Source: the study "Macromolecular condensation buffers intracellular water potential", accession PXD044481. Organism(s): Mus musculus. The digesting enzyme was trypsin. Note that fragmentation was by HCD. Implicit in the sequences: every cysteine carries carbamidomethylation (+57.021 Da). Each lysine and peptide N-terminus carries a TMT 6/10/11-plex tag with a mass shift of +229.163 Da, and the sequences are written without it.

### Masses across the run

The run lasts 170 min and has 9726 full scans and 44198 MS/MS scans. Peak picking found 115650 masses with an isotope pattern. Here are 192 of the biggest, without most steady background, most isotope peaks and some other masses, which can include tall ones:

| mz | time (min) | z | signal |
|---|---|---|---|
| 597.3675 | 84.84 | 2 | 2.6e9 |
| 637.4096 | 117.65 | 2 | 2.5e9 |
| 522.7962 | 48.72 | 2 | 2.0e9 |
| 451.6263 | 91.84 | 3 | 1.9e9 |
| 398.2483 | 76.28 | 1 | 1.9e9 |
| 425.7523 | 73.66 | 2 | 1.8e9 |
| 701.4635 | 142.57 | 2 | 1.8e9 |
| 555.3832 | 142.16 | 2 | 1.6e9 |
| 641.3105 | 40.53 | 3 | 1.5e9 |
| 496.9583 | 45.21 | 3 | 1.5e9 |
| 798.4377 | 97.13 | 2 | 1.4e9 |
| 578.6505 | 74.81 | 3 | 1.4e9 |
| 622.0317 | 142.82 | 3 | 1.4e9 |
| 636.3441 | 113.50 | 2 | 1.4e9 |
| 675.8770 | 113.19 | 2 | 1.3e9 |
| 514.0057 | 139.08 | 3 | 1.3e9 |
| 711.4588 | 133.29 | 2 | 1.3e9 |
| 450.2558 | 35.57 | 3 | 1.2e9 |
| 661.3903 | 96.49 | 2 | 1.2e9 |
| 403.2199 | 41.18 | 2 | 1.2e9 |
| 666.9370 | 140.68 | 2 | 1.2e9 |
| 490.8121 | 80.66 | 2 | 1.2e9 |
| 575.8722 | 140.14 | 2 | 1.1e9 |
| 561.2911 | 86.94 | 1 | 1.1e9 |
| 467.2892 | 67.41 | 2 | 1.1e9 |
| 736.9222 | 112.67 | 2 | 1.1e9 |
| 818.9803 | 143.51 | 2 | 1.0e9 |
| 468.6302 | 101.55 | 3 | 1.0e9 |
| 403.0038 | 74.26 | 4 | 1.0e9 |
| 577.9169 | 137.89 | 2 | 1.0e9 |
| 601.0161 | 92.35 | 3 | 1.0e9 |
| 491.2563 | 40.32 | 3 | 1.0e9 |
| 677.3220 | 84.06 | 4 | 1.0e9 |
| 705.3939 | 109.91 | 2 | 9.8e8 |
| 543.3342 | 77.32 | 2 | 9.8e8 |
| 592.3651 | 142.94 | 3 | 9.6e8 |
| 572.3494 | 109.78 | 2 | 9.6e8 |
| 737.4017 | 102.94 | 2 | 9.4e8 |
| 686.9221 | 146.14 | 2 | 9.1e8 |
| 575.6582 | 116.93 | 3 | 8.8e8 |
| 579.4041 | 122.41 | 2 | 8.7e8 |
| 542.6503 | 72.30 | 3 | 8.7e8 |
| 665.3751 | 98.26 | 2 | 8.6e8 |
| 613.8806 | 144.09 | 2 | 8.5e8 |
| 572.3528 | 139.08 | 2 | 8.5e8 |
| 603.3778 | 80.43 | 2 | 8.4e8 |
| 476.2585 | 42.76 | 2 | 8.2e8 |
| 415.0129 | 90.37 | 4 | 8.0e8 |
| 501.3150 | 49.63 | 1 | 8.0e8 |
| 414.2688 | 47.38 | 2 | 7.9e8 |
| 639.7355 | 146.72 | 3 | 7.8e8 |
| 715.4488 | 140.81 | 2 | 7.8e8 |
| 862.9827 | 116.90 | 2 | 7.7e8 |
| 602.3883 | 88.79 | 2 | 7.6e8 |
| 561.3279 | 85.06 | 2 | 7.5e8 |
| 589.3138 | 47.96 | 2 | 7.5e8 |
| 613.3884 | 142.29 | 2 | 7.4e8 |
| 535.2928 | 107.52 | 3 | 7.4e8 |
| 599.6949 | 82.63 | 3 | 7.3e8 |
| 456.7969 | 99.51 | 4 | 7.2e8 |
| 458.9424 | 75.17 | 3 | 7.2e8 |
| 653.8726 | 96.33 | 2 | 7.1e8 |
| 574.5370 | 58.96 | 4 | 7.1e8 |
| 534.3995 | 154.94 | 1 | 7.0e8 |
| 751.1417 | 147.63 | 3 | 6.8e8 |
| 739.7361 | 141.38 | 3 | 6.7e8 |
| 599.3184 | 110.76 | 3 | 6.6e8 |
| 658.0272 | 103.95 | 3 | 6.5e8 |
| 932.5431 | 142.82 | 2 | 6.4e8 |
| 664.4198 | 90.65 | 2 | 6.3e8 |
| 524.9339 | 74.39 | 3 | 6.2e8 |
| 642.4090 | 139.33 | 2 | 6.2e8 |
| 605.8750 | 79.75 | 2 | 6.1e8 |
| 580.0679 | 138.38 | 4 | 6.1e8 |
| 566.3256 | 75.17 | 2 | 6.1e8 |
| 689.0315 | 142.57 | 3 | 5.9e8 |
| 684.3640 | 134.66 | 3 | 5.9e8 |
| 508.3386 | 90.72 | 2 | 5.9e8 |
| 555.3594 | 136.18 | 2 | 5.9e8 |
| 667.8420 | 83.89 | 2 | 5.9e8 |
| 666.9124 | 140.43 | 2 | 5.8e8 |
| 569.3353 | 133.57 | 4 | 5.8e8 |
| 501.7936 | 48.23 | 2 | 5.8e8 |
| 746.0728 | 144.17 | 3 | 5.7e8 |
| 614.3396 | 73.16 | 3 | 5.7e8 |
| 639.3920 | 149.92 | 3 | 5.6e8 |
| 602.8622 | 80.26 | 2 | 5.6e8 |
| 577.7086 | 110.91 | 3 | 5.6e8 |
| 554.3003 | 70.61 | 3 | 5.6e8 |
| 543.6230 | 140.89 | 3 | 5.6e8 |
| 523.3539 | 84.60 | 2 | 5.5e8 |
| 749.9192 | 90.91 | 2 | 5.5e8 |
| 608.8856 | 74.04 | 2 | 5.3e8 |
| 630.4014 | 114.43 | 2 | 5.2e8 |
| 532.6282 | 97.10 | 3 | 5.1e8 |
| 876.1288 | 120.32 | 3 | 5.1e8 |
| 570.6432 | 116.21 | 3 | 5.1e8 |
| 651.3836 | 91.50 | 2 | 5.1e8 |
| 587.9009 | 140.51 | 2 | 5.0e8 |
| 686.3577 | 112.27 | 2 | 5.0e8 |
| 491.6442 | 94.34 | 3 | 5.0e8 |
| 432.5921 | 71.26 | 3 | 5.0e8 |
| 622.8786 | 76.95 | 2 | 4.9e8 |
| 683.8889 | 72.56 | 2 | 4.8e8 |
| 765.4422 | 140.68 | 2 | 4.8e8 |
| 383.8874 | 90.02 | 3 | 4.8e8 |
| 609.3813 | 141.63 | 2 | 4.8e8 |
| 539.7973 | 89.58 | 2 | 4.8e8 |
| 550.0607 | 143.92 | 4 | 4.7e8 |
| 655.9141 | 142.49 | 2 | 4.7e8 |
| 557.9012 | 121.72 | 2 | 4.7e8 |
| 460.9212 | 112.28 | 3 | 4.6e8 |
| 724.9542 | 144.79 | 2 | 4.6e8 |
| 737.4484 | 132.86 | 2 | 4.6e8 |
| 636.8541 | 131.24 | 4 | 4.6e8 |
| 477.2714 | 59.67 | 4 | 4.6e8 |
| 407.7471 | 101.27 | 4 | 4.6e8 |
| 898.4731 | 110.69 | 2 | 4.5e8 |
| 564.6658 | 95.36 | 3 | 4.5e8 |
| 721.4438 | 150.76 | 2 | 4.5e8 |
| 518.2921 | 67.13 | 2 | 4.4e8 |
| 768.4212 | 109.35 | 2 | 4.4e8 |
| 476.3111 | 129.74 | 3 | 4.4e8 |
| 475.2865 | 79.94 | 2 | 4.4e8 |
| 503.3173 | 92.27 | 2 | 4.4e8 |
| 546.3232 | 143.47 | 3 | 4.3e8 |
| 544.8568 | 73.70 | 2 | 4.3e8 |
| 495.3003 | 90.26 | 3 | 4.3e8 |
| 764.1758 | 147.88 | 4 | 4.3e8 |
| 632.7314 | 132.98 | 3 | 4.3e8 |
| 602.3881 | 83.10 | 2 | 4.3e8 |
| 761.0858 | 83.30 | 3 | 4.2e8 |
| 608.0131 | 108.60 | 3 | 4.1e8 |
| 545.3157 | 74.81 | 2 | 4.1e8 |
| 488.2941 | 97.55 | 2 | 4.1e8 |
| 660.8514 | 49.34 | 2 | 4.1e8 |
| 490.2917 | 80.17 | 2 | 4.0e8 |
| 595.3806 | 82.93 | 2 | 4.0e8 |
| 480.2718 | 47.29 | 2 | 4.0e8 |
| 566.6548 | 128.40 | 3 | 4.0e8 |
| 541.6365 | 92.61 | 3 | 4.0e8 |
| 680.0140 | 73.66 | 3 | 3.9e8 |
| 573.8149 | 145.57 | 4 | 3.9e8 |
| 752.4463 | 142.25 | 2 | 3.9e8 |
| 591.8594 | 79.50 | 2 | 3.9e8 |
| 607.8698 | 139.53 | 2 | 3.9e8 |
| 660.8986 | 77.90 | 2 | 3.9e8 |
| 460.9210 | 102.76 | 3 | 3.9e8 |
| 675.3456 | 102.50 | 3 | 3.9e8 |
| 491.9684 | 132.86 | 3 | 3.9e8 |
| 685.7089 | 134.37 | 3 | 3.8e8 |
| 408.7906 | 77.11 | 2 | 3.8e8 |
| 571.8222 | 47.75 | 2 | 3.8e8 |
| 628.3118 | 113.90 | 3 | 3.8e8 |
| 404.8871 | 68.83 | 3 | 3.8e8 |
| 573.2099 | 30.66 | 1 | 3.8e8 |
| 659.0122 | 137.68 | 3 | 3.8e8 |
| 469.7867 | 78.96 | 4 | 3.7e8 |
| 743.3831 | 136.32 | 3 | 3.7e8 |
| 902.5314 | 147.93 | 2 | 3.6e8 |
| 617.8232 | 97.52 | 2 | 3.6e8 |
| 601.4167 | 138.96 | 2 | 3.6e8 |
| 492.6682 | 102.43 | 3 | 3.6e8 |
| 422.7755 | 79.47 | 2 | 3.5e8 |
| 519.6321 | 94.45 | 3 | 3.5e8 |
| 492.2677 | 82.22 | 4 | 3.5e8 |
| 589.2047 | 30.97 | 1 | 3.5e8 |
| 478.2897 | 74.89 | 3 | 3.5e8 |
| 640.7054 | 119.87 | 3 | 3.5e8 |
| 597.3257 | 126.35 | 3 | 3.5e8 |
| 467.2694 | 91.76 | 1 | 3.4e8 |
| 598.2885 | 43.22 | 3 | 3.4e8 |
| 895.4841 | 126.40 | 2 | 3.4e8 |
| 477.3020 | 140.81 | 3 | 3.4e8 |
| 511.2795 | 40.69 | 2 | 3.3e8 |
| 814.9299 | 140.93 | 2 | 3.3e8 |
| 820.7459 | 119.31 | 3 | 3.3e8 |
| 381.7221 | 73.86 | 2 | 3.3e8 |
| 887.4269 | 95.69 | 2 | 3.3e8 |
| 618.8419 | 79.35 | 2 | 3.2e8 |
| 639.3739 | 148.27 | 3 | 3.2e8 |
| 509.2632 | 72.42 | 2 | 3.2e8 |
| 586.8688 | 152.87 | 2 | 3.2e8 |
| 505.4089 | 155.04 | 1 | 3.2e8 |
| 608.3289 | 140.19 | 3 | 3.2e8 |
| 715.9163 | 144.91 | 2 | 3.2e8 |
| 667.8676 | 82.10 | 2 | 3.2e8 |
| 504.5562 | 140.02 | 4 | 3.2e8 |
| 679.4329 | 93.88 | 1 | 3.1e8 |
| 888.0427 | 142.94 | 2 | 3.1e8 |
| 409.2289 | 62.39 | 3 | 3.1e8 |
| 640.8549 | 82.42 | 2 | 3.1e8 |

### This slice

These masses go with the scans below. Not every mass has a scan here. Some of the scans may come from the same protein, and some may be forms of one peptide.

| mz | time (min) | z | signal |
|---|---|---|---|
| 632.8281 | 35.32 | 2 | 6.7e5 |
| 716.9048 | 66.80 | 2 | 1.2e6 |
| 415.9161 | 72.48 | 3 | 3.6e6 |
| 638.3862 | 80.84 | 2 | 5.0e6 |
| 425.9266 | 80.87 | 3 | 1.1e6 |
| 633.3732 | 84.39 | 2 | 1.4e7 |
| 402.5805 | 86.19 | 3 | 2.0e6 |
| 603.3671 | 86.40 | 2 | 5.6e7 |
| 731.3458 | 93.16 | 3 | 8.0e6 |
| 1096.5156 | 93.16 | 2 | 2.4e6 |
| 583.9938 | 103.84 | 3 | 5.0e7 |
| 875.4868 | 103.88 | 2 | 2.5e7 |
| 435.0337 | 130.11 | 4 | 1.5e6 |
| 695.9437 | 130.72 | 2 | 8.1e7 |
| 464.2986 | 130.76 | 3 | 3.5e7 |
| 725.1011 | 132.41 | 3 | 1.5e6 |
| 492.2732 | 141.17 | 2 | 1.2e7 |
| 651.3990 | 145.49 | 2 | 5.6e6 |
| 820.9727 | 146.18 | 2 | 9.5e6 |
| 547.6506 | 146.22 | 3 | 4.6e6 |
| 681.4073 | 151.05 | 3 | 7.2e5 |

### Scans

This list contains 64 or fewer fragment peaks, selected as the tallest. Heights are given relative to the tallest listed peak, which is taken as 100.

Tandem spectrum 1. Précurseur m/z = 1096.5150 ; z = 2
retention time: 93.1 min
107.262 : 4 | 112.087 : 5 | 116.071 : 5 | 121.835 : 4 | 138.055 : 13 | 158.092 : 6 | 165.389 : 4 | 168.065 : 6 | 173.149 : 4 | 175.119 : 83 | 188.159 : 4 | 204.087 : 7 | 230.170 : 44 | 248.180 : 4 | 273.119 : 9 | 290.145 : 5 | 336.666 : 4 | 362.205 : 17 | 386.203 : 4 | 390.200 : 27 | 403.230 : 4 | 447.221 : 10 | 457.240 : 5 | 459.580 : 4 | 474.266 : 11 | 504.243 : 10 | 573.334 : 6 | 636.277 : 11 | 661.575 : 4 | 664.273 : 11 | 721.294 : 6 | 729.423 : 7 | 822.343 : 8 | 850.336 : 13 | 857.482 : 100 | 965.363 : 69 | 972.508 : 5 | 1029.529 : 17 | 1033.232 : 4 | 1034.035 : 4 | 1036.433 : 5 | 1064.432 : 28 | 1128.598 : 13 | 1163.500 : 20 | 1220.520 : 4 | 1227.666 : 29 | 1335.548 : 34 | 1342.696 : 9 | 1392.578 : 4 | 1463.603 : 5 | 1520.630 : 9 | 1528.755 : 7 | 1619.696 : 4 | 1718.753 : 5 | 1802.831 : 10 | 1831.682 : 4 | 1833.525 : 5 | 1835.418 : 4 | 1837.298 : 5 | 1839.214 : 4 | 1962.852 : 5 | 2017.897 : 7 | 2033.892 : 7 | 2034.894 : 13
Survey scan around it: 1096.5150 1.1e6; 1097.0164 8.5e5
Labelled peaks:
mz,ion
175.119,y1
290.145,y2
403.230,y3
474.266,y4
573.334,y5
729.423,y7
857.482,y9
972.508,y10
1029.529,y11
1128.598,y12
1227.666,y13
1342.696,y14
1528.755,y16
1802.831,y19
390.200,b1
447.221,b2
504.243,b3
664.273,b4
721.294,b5
850.336,b6
965.363,b7
1064.432,b8
1163.500,b9
1220.520,b10
1335.548,b11
1392.578,b12
1463.603,b13
1520.630,b14
1619.696,b15
1718.753,b16
2017.897,b19
158.092,y1-NH3
273.119,y2-NH3
386.203,y3-NH3
457.240,y4-NH3
362.205,a1
636.277,a4
822.343,a6
1036.433,a8
112.087,R-NH3 immonium
230.170,cleaved tag
Top hit: CGGCGEDVVGDGAGVVALDR
Probability correct: 99%

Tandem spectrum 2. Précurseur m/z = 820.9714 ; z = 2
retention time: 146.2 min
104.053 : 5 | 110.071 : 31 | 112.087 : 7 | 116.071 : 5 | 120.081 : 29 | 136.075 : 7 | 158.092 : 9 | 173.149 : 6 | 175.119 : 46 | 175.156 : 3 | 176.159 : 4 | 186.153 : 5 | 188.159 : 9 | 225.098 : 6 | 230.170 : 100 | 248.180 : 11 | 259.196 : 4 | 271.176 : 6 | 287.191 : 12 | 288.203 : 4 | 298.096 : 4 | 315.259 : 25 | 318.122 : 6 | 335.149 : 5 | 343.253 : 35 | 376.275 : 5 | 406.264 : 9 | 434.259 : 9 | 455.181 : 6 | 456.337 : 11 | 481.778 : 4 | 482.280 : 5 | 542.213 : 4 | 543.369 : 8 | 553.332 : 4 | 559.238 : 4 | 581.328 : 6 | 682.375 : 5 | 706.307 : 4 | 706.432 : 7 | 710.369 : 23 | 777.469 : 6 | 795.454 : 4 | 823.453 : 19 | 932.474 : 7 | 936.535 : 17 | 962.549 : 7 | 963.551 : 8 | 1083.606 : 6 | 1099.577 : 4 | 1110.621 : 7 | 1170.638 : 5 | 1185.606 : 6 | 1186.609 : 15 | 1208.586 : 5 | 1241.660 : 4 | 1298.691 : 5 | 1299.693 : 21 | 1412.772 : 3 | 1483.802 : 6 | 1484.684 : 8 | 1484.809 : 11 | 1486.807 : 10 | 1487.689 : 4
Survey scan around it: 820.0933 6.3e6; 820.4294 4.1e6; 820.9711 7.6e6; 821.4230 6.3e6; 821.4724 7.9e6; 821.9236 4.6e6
Labelled peaks:
mz,ion
175.119,y1
288.203,y2
1185.606,y10
1298.691,y11
343.253,b1
456.337,b2
543.369,b3
706.432,b4
777.469,b5
962.549,b7
158.092,y1-NH3
271.176,y2-NH3
315.259,a1
104.053,M immonium
112.087,R-NH3 immonium
120.081,F immonium
136.075,Y immonium
230.170,cleaved tag
963.551,b7 isotope
Top hit: IISYAQGFMLLR
Probability correct: 99%
Probable co-eluting peptide: GFFELLFSHCR, charge 2, m/z 821.42; its peaks: y2 335.149, b2 434.259, y4 559.238, b3 581.328, y5 706.307, b4 710.369, b5 823.453, y7 932.474, b6 936.535, b7 1083.606, b8 1170.638, y9 1208.586

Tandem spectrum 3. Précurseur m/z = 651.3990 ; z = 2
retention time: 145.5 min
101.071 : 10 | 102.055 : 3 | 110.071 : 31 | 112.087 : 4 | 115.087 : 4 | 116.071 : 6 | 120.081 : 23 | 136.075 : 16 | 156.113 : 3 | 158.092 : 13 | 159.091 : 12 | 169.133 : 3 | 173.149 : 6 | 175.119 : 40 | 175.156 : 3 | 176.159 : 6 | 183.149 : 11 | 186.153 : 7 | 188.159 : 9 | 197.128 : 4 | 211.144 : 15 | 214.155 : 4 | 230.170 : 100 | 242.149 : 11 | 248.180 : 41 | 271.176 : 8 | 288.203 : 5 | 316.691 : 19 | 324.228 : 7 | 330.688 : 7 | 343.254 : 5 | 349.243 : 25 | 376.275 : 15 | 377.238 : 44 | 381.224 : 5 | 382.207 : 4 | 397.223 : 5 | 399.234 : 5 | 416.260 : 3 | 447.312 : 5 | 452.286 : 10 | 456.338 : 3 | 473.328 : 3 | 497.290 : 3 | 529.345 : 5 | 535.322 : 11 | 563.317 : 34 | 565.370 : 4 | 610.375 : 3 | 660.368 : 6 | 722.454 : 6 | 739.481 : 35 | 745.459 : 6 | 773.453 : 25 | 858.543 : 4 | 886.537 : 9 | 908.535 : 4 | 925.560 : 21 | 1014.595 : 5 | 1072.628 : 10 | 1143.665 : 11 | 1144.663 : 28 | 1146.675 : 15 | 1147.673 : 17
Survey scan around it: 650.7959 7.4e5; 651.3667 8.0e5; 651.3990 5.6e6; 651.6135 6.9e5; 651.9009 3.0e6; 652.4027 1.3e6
Labelled peaks:
mz,ion
175.119,y1
288.203,y2
416.260,y3
529.345,y4
739.481,y6
925.560,y7
377.238,b1
563.317,b2
660.368,b3
773.453,b4
886.537,b5
1014.595,b6
158.092,y1-NH3
271.176,y2-NH3
399.234,y3-NH3
722.454,y6-NH3
908.535,y7-NH3
349.243,a1
535.322,a2
745.459,a4
858.543,a5
183.149,int. PI-CO
211.144,int. PI
214.155,int. IQ-CO
242.149,int. IQ
324.228,int. PII
397.223,int. WPI
452.286,int. PIIQ
565.370,int. PIIQI
101.071,Q immonium
112.087,R-NH3 immonium
120.081,F immonium
159.091,W immonium
230.170,cleaved tag
Top hit: FWPIIQIR
Probability correct: 99%

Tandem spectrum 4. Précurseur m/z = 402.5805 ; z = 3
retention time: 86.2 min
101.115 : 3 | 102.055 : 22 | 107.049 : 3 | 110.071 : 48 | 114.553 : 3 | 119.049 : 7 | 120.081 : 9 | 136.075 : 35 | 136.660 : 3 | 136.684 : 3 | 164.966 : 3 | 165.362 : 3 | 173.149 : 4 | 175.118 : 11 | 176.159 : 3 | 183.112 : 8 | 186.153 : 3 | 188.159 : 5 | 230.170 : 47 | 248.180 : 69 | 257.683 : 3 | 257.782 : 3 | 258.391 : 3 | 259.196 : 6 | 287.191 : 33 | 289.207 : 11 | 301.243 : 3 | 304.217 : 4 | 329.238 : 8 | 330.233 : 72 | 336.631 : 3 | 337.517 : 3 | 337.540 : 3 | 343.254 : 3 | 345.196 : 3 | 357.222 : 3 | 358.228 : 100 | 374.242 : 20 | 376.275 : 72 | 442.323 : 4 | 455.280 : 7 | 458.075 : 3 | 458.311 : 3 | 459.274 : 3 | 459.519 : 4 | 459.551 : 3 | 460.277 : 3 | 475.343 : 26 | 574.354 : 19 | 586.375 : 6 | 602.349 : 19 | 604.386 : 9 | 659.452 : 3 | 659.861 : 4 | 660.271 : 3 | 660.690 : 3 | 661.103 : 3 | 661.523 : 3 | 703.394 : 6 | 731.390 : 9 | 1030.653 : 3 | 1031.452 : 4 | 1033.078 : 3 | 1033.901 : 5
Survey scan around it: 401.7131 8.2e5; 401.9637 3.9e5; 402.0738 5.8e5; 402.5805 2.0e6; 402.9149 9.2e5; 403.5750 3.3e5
Labelled peaks:
mz,ion
376.275,y1
475.343,y2
604.386,y3
460.277,y6^2+
287.191,b1
358.228,b2
455.280,b3
602.349,b4
731.390,b5
586.375,y3-H2O
259.196,a1
330.233,a2
574.354,a4
703.394,a5
102.055,E immonium
120.081,F immonium
230.170,cleaved tag
Top hit: GAPFEVK
Probability correct: 99%

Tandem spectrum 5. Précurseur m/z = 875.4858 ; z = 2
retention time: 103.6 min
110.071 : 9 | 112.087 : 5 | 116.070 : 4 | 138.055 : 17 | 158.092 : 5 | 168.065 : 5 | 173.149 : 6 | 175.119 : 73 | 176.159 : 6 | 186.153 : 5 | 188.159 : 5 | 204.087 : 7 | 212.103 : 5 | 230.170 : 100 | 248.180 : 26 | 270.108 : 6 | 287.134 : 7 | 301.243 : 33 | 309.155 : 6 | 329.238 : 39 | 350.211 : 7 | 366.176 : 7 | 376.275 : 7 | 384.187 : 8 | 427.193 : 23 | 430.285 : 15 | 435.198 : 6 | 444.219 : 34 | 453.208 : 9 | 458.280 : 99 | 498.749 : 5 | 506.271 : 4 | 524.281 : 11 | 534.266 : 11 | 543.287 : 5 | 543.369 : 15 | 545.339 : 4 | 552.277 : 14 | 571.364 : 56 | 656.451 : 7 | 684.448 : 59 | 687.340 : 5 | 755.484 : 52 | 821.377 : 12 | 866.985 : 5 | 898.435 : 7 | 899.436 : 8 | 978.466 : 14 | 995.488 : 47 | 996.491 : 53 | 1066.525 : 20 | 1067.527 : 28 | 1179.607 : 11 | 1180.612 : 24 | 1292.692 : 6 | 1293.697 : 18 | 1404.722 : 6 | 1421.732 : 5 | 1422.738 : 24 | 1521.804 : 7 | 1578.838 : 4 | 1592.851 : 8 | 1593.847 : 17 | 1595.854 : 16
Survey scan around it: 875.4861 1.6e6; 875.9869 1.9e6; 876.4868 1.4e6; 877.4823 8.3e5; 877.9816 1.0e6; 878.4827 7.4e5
Labelled peaks:
mz,ion
175.119,y1
444.219,y4
543.287,y5
687.340,y7
898.435,y9
995.488,y10
1066.525,y11
1179.607,y12
1292.692,y13
1421.732,y14
329.238,b1
458.280,b2
571.364,b3
684.448,b4
755.484,b5
158.092,y1-NH3
427.193,y4-NH3
978.466,y10-NH3
301.243,a1
430.285,a2
543.369,a3
656.451,a4
212.103,int. PN
270.108,int. PGD
309.155,int. PPN
366.176,int. PPNG
453.208,int. PPNGS
552.277,int. PPNGSV
112.087,R-NH3 immonium
230.170,cleaved tag
996.491,y10 isotope
Top hit: VEILAPPNGSVPGDR
Probability correct: 99%

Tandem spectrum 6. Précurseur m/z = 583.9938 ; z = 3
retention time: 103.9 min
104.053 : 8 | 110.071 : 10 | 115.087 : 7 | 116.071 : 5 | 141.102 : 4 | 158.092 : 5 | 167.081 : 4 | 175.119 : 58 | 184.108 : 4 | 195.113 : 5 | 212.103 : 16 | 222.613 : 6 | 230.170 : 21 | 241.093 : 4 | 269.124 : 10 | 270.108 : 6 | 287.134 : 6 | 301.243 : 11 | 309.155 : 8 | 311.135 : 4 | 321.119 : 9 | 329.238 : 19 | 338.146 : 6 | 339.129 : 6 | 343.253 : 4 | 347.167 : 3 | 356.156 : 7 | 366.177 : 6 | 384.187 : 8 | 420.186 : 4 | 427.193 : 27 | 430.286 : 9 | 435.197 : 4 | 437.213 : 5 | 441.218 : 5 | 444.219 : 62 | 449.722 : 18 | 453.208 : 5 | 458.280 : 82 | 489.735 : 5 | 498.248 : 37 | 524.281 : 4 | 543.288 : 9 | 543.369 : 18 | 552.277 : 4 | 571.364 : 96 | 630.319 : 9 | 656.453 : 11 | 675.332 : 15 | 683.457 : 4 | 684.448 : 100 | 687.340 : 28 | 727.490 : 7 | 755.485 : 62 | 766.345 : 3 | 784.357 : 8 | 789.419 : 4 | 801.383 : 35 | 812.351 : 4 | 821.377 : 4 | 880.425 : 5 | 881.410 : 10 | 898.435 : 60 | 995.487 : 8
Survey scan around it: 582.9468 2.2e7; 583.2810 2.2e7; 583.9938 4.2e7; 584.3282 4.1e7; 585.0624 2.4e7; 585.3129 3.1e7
Same neutral mass as scan 5, at another charge and at about the same time. The peaks in common include scan 5's b4, b5, y1, y4, y5, y7, y9 and y10.
Labelled peaks:
mz,ion
175.119,y1
347.167,y3
444.219,y4
222.613,y4^2+
543.288,y5
630.319,y6
687.340,y7
801.383,y8
898.435,y9
449.722,y9^2+
995.487,y10
498.248,y10^2+
329.238,b1
458.280,b2
571.364,b3
684.448,b4
755.485,b5
158.092,y1-NH3
427.193,y4-NH3
784.357,y8-NH3
880.425,y9-H2O
881.410,y9-NH3
489.735,y10-NH3^2+
301.243,a1
430.286,a2
543.369,a3
656.453,a4
727.490,a5
184.108,int. PN-CO
195.113,int. PP
212.103,int. PN
269.124,int. PNG
270.108,int. PGD
309.155,int. PPN
356.156,int. PNGS
366.177,int. PPNG
453.208,int. PPNGS
552.277,int. PPNGSV
230.170,cleaved tag
Top hit: VEILAPPNGSVPGDR
Probability correct: 99%

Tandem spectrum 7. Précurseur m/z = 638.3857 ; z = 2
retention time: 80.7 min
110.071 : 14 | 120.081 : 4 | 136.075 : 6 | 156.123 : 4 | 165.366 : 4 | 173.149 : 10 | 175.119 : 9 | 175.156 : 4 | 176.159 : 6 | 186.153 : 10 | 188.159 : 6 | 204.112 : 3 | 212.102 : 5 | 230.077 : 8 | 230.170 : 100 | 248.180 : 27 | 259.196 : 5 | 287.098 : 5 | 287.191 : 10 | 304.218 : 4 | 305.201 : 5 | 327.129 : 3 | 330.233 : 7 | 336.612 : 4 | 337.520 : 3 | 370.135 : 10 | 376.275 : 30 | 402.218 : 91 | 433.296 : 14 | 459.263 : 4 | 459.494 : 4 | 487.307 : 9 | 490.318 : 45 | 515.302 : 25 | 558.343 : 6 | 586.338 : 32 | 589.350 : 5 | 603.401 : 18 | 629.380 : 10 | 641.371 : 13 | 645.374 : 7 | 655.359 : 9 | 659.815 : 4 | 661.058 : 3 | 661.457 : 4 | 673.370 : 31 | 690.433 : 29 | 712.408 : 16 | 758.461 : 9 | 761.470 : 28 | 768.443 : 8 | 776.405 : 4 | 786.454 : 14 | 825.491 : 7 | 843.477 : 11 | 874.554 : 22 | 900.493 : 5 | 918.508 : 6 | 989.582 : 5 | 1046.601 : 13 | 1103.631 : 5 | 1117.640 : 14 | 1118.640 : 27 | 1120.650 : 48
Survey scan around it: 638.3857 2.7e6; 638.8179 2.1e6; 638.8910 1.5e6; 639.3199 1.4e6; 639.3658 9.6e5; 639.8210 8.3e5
Labelled peaks:
mz,ion
376.275,y1
433.296,y2
490.318,y3
603.401,y4
690.433,y5
761.470,y6
874.554,y7
989.582,y8
287.191,b1
402.218,b2
515.302,b3
586.338,b4
673.370,b5
786.454,b6
843.477,b7
900.493,b8
655.359,b5-H2O
768.443,b6-H2O
259.196,a1
487.307,a3
558.343,a4
645.374,a5
758.461,a6
629.380,prec-H2O^2+
230.170,cleaved tag
Top hit: GDIASLGGK
Probability correct: 99%

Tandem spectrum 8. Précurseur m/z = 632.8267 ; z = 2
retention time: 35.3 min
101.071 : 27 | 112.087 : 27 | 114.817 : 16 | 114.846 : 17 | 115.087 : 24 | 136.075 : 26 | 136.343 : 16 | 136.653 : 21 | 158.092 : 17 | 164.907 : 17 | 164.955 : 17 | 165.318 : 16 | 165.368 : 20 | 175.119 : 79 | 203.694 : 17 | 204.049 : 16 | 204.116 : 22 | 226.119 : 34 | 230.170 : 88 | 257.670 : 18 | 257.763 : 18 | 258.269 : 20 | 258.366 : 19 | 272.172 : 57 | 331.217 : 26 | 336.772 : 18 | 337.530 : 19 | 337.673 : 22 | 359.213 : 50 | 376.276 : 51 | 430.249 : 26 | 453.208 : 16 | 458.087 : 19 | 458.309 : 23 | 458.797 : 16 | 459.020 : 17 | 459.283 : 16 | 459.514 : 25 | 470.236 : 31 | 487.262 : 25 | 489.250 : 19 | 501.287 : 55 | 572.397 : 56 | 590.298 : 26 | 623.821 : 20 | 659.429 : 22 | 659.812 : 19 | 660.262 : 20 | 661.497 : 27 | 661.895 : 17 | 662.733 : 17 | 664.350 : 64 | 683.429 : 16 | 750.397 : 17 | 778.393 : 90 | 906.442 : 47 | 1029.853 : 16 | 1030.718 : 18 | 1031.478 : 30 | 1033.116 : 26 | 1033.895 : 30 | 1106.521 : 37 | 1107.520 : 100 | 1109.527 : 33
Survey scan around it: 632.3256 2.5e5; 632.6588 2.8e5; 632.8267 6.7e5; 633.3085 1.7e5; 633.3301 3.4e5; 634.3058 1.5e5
Labelled peaks:
mz,ion
175.119,y1
487.262,y4
906.442,y8
359.213,b1
430.249,b2
501.287,b3
664.350,b4
778.393,b5
158.092,y1-NH3
470.236,y4-NH3
331.217,a1
750.397,a5
623.821,prec-H2O^2+
101.071,Q immonium
112.087,R-NH3 immonium
136.075,Y immonium
230.170,cleaved tag
Top hit: EAAYNPQSR
Probability correct: 98%

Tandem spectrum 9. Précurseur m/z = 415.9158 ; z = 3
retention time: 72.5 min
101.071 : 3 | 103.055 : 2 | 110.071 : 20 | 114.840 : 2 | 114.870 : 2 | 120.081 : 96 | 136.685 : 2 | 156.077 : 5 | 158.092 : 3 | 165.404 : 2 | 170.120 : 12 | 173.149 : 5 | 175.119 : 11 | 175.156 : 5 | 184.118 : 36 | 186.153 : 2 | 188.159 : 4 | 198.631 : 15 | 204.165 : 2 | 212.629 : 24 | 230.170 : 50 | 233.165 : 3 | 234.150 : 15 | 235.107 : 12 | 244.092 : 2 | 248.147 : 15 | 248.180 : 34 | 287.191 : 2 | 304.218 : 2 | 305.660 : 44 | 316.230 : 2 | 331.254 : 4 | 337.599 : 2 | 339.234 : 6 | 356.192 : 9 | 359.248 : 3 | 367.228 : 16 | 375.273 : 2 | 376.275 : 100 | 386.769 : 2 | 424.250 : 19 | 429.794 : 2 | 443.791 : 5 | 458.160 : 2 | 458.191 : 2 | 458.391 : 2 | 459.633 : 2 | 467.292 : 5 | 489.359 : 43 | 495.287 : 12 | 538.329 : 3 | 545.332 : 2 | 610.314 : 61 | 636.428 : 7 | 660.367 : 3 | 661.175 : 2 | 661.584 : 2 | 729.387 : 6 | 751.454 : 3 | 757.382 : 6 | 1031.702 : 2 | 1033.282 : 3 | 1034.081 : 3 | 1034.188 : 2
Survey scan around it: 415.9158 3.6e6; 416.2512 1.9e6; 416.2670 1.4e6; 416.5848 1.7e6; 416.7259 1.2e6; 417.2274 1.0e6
Labelled peaks:
mz,ion
376.275,y1
489.359,y2
636.428,y3
751.454,y4
367.228,b1
184.118,b1^2+
424.250,b2
212.629,b2^2+
495.287,b3
248.147,b3^2+
610.314,b4
305.660,b4^2+
757.382,b5
359.248,y1-NH3
339.234,a1
467.292,a3
729.387,a5
244.092,int. GAD
110.071,H immonium
120.081,F immonium
230.170,cleaved tag
Top hit: HGADFLK
Probability correct: 98%

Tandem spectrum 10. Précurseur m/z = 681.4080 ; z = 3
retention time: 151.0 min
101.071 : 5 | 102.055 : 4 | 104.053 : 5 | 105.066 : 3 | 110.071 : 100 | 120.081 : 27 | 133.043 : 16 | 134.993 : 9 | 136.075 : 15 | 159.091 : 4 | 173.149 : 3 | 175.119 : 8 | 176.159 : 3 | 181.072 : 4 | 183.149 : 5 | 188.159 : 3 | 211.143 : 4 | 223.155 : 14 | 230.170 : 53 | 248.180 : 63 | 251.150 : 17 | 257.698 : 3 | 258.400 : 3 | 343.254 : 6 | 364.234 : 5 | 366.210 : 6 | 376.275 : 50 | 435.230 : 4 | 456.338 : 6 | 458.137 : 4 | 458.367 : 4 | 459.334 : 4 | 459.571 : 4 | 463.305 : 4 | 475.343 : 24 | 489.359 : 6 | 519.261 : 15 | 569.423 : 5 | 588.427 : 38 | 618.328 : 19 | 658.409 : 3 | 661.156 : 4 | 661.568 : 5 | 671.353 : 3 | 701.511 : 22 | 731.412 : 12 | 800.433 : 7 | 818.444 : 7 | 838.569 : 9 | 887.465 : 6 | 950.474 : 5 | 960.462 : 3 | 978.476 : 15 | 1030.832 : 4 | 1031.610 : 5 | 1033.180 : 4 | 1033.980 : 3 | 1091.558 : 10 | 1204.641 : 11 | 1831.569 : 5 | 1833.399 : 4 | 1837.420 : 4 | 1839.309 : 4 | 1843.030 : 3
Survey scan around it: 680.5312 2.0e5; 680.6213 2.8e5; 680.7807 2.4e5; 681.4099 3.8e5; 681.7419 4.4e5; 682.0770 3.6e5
Labelled peaks:
mz,ion
376.275,y1
475.343,y2
588.427,y3
701.511,y4
838.569,y5
519.261,b3
618.328,b4
731.412,b5
818.444,b6
978.476,b7
1091.558,b8
1204.641,b9
671.353,b10^2+
800.433,b6-H2O
960.462,b7-H2O
950.474,a7
223.155,int. LH-CO
251.150,int. LH
364.234,int. ILH
463.305,int. HLLV
110.071,H immonium
133.043,C(cam) immonium
230.170,cleaved tag
Top hit: SSDVLSCILHLLVK
Probability correct: 99%

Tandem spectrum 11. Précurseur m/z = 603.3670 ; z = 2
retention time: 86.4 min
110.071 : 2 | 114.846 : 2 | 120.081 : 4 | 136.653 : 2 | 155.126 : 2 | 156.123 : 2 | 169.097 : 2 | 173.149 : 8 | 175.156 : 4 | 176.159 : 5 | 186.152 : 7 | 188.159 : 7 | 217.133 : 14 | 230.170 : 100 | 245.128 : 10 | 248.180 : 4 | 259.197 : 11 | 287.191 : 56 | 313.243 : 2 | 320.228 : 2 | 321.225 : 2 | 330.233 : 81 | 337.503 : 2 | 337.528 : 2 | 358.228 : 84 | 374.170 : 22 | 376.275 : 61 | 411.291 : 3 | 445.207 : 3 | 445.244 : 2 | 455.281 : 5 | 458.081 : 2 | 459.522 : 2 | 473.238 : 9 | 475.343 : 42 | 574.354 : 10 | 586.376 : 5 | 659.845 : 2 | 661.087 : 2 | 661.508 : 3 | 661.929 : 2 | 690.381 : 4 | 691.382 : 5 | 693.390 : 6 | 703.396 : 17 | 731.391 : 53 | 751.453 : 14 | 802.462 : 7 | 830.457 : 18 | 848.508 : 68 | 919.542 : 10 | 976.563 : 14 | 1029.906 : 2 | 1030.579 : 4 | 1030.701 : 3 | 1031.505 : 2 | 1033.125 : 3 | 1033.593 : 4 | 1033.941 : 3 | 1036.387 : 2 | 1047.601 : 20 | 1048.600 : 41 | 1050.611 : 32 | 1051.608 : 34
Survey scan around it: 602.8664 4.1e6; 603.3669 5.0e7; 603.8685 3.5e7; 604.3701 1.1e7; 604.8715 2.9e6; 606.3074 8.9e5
The same neutral mass as scan 4, at another charge and at about the same time. The peaks in common include that scan's b1, b2, b3, b5, y1 and y2.
Labelled peaks:
mz,ion
376.275,y1
475.343,y2
751.453,y4
848.508,y5
919.542,y6
287.191,b1
358.228,b2
455.281,b3
731.391,b5
830.457,b6
586.376,y3-H2O
259.197,a1
330.233,a2
703.396,a5
802.462,a6
169.097,int. AP
217.133,int. PF-CO
245.128,int. PF
374.170,int. PFE
445.207,int. APFE
473.238,int. PFEV
120.081,F immonium
230.170,cleaved tag
Top hit: GAPFEVK
Probability correct: 95%

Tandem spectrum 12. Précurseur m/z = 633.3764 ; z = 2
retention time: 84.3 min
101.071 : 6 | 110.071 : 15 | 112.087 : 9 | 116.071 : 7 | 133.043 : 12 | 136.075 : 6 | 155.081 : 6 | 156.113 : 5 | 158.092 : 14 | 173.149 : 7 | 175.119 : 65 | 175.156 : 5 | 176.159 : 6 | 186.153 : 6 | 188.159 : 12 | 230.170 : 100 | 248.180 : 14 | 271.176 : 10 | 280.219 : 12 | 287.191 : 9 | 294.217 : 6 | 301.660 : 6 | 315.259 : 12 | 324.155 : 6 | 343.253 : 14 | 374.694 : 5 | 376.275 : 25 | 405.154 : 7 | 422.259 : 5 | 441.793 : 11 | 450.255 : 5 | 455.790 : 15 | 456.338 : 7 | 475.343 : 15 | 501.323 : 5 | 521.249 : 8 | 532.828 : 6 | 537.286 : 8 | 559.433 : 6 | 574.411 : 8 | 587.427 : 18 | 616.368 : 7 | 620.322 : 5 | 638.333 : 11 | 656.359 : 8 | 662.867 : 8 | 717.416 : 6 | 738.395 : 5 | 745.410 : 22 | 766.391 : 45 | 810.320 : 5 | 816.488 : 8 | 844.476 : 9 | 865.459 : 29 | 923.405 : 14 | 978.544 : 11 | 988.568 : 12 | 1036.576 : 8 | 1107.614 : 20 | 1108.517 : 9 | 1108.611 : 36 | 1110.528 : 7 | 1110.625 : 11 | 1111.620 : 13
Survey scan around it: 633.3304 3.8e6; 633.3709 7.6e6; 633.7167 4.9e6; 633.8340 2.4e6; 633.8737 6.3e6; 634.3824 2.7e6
Labelled peaks:
mz,ion
175.119,y1
816.488,y7
287.191,b1
450.255,b2
537.286,b3
638.333,b4
766.391,b5
865.459,b6
978.544,b7
158.092,y1-NH3
271.176,y2-NH3
620.322,b4-H2O
422.259,a2
738.395,a5
101.071,Q immonium
112.087,R-NH3 immonium
136.075,Y immonium
230.170,cleaved tag
Top hit: GYSTQVLLR
Probability correct: 99%

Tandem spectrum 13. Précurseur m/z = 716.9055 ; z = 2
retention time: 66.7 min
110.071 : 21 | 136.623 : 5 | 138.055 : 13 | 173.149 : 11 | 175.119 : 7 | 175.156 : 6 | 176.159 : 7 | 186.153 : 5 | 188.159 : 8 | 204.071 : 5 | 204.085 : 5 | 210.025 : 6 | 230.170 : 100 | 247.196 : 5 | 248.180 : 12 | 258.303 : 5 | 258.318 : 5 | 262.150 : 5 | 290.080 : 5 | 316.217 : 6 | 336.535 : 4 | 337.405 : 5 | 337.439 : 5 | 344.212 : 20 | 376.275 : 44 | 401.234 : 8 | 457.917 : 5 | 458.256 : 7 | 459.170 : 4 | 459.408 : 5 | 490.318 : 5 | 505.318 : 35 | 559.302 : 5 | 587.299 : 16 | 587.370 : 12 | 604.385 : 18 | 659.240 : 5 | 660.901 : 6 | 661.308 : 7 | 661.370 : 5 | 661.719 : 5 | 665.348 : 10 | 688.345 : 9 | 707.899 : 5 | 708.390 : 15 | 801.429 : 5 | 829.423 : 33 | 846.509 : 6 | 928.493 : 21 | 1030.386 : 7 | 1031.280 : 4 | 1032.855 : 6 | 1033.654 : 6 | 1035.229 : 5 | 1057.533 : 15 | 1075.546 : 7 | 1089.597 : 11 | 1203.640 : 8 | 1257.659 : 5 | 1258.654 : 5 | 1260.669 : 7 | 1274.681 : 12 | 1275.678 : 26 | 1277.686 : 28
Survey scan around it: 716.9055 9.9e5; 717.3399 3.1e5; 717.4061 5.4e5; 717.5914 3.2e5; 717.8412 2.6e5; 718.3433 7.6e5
Labelled peaks:
mz,ion
376.275,y1
505.318,y2
604.385,y3
846.509,y5
1089.597,y8
344.212,b1
401.234,b2
458.256,b3
587.299,b4
829.423,b6
928.493,b7
1057.533,b8
316.217,a1
559.302,a4
801.429,a6
707.899,prec-H2O^2+
708.390,prec-NH3^2+
230.170,cleaved tag
Top hit: NGGEELVEK
Probability correct: 99%

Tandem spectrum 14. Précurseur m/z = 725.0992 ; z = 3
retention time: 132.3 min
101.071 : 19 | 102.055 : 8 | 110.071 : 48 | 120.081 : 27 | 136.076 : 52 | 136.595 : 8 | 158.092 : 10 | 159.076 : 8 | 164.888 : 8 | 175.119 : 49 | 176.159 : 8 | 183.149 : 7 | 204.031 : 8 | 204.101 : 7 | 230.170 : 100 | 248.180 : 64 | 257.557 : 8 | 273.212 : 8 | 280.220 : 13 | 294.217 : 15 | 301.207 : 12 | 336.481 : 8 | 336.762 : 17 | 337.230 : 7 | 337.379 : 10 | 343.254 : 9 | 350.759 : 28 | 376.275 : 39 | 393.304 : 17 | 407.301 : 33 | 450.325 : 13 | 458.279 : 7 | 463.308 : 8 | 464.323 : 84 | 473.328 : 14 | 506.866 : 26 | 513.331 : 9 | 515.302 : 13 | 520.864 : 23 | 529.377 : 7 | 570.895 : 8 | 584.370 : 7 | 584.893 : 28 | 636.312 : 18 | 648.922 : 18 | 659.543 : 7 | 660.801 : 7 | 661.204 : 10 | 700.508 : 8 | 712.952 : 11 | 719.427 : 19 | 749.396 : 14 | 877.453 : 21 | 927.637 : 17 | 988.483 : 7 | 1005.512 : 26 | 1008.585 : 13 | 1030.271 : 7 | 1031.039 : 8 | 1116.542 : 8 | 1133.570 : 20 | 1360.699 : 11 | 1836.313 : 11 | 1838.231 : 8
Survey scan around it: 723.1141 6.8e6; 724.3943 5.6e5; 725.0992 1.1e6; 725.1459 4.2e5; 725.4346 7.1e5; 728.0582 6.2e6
Labelled peaks:
mz,ion
175.119,y1
636.312,y5
749.396,y6
877.453,y7
1005.512,y8
1133.570,y9
1360.699,y11
294.217,b1^2+
700.508,b2
350.759,b2^2+
407.301,b3^2+
927.637,b4
464.323,b4^2+
520.864,b5^2+
584.893,b6^2+
648.922,b7^2+
712.952,b8^2+
158.092,y1-NH3
988.483,y8-NH3
1116.542,y9-NH3
719.427,prec-NH3^3+
101.071,Q immonium
230.170,cleaved tag
Top hit: KLLNIQQQLTCSLR
Probability correct: 99%

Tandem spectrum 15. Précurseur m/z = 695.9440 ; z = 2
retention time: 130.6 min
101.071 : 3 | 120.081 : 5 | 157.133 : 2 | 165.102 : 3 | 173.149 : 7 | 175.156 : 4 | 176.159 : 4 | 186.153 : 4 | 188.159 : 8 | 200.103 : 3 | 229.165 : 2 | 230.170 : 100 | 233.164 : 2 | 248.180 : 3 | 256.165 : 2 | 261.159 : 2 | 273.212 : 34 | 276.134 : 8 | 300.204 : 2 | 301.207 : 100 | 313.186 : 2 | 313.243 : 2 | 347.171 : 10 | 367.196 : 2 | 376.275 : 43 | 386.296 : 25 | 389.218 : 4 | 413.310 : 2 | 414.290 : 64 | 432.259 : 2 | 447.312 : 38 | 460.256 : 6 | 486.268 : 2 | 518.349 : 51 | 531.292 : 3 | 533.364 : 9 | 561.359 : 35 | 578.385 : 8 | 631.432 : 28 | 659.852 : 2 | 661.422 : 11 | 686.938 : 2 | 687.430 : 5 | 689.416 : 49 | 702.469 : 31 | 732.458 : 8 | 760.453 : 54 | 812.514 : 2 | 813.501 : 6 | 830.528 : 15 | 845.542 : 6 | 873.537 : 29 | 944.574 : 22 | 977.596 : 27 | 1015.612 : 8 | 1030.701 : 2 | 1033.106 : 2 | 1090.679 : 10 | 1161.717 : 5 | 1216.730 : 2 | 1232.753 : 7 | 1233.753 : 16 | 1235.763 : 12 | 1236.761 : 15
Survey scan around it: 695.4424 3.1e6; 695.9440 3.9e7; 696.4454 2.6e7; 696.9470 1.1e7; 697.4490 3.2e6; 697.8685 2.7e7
Labelled peaks:
mz,ion
376.275,y1
447.312,y2
518.349,y3
631.432,y4
702.469,y5
830.528,y6
977.596,y7
1090.679,y8
301.207,b1
414.290,b2
561.359,b3
689.416,b4
760.453,b5
873.537,b6
944.574,b7
1015.612,b8
813.501,y6-NH3
273.212,a1
386.296,a2
533.364,a3
661.422,a4
732.458,a5
845.542,a6
686.938,prec-H2O^2+
687.430,prec-NH3^2+
200.103,int. QA
233.164,int. IF-CO
256.165,int. AIA
261.159,int. IF
276.134,int. FQ
313.186,int. QAI
347.171,int. FQA
389.218,int. IFQ
460.256,int. IFQA
101.071,Q immonium
120.081,F immonium
230.170,cleaved tag
Top hit: AIFQAIAAK
Probability correct: 99%

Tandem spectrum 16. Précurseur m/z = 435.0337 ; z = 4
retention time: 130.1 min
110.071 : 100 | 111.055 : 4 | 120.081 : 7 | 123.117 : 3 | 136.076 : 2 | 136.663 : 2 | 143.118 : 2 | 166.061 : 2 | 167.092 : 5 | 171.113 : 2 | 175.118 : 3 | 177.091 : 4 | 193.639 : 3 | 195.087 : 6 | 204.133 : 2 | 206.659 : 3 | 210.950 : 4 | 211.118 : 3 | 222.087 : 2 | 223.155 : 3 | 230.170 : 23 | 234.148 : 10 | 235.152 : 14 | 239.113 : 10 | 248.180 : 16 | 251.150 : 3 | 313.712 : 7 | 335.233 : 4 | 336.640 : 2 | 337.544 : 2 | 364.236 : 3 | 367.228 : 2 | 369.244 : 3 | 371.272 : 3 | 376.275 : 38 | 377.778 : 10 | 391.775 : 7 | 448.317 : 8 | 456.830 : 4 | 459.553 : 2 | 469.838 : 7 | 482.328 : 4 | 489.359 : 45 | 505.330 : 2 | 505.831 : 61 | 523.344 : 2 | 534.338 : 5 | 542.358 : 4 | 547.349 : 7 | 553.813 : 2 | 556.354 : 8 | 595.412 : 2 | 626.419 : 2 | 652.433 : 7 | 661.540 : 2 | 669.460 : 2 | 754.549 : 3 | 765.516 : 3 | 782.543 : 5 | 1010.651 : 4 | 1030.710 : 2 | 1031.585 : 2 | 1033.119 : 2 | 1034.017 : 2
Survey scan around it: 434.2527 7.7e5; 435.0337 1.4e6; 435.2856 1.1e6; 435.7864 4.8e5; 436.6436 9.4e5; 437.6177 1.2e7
Labelled peaks:
mz,ion
376.275,y1
489.359,y2
626.419,y3
313.712,y3^2+
364.236,y4^2+
193.639,b1^2+
669.460,b4
335.233,b4^2+
782.543,b5
391.775,b5^2+
448.317,b6^2+
1010.651,b7
505.831,b7^2+
556.354,b8^2+
482.328,b2-NH3
595.412,b3-NH3
652.433,b4-NH3
765.516,b5-NH3
547.349,b8-H2O^2+
754.549,a5
143.118,int. LG-CO
171.113,int. LG
211.118,int. TH-CO
223.155,int. HL-CO
239.113,int. TH
251.150,int. HL
110.071,H immonium
230.170,cleaved tag
Top hit: RILGLLDTHLK
Probability correct: 99%

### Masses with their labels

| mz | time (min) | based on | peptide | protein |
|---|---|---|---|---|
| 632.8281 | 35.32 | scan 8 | EAAYNPQSR | Cul7 |
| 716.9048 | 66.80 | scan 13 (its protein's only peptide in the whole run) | NGGEELVEK | Ilkap (rests on one peptide) |
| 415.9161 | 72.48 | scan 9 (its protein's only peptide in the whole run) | HGADFLK | Pld1 (rests on one peptide) |
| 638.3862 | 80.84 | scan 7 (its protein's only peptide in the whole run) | GDIASLGGK | Cnpy3 (rests on one peptide) |
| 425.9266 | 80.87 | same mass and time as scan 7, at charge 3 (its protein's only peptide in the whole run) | GDIASLGGK | Cnpy3 (rests on one peptide) |
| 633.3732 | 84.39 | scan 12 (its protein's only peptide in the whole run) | GYSTQVLLR | Entpd2 (rests on one peptide) |
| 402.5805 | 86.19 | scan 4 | GAPFEVK | Aimp1 |
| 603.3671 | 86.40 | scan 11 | GAPFEVK | Aimp1 |
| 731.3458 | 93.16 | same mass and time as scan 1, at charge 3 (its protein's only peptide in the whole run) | CGGCGEDVVGDGAGVVALDR | Trip6 (rests on one peptide) |
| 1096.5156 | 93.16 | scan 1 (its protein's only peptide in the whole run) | CGGCGEDVVGDGAGVVALDR | Trip6 (rests on one peptide) |
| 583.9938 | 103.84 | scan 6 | VEILAPPNGSVPGDR | Aimp1 |
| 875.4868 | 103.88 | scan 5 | VEILAPPNGSVPGDR | Aimp1 |
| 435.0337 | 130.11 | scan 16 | RILGLLDTHLK | Eef1g |
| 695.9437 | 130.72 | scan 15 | AIFQAIAAK | Pgd |
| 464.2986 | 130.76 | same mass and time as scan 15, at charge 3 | AIFQAIAAK | Pgd |
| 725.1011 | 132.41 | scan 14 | KLLNIQQQLTCSLR | Specc1 |
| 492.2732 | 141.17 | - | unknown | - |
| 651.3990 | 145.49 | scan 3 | FWPIIQIR | Cul7 (or a close relative) |
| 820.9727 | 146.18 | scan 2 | IISYAQGFMLLR | Pgd |
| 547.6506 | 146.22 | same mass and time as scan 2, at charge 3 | IISYAQGFMLLR | Pgd |
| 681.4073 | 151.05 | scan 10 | SSDVLSCILHLLVK | Cul7 |

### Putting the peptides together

- Scans 2 and 15: 2 peptides of 6-phosphogluconate dehydrogenase, decarboxylating (Pgd, Q9DCD0). These scans cover residues 155-163 and 332-343 of its 483 residues.
- Scans 3, 8 and 10: 3 peptides of Cullin-7 (Cul7, Q8VE73). These scans cover residues 920-927, 1056-1064 and 1609-1622 of its 1689 residues. 1 of the peptides could also come from a close relative.
- Scans 4, 5, 6 and 11: 2 peptides of Aminoacyl tRNA synthase complex-interacting multifunctional protein 1 (Aimp1, P31230). These scans cover residues 234-248 and 288-294 of its 310 residues.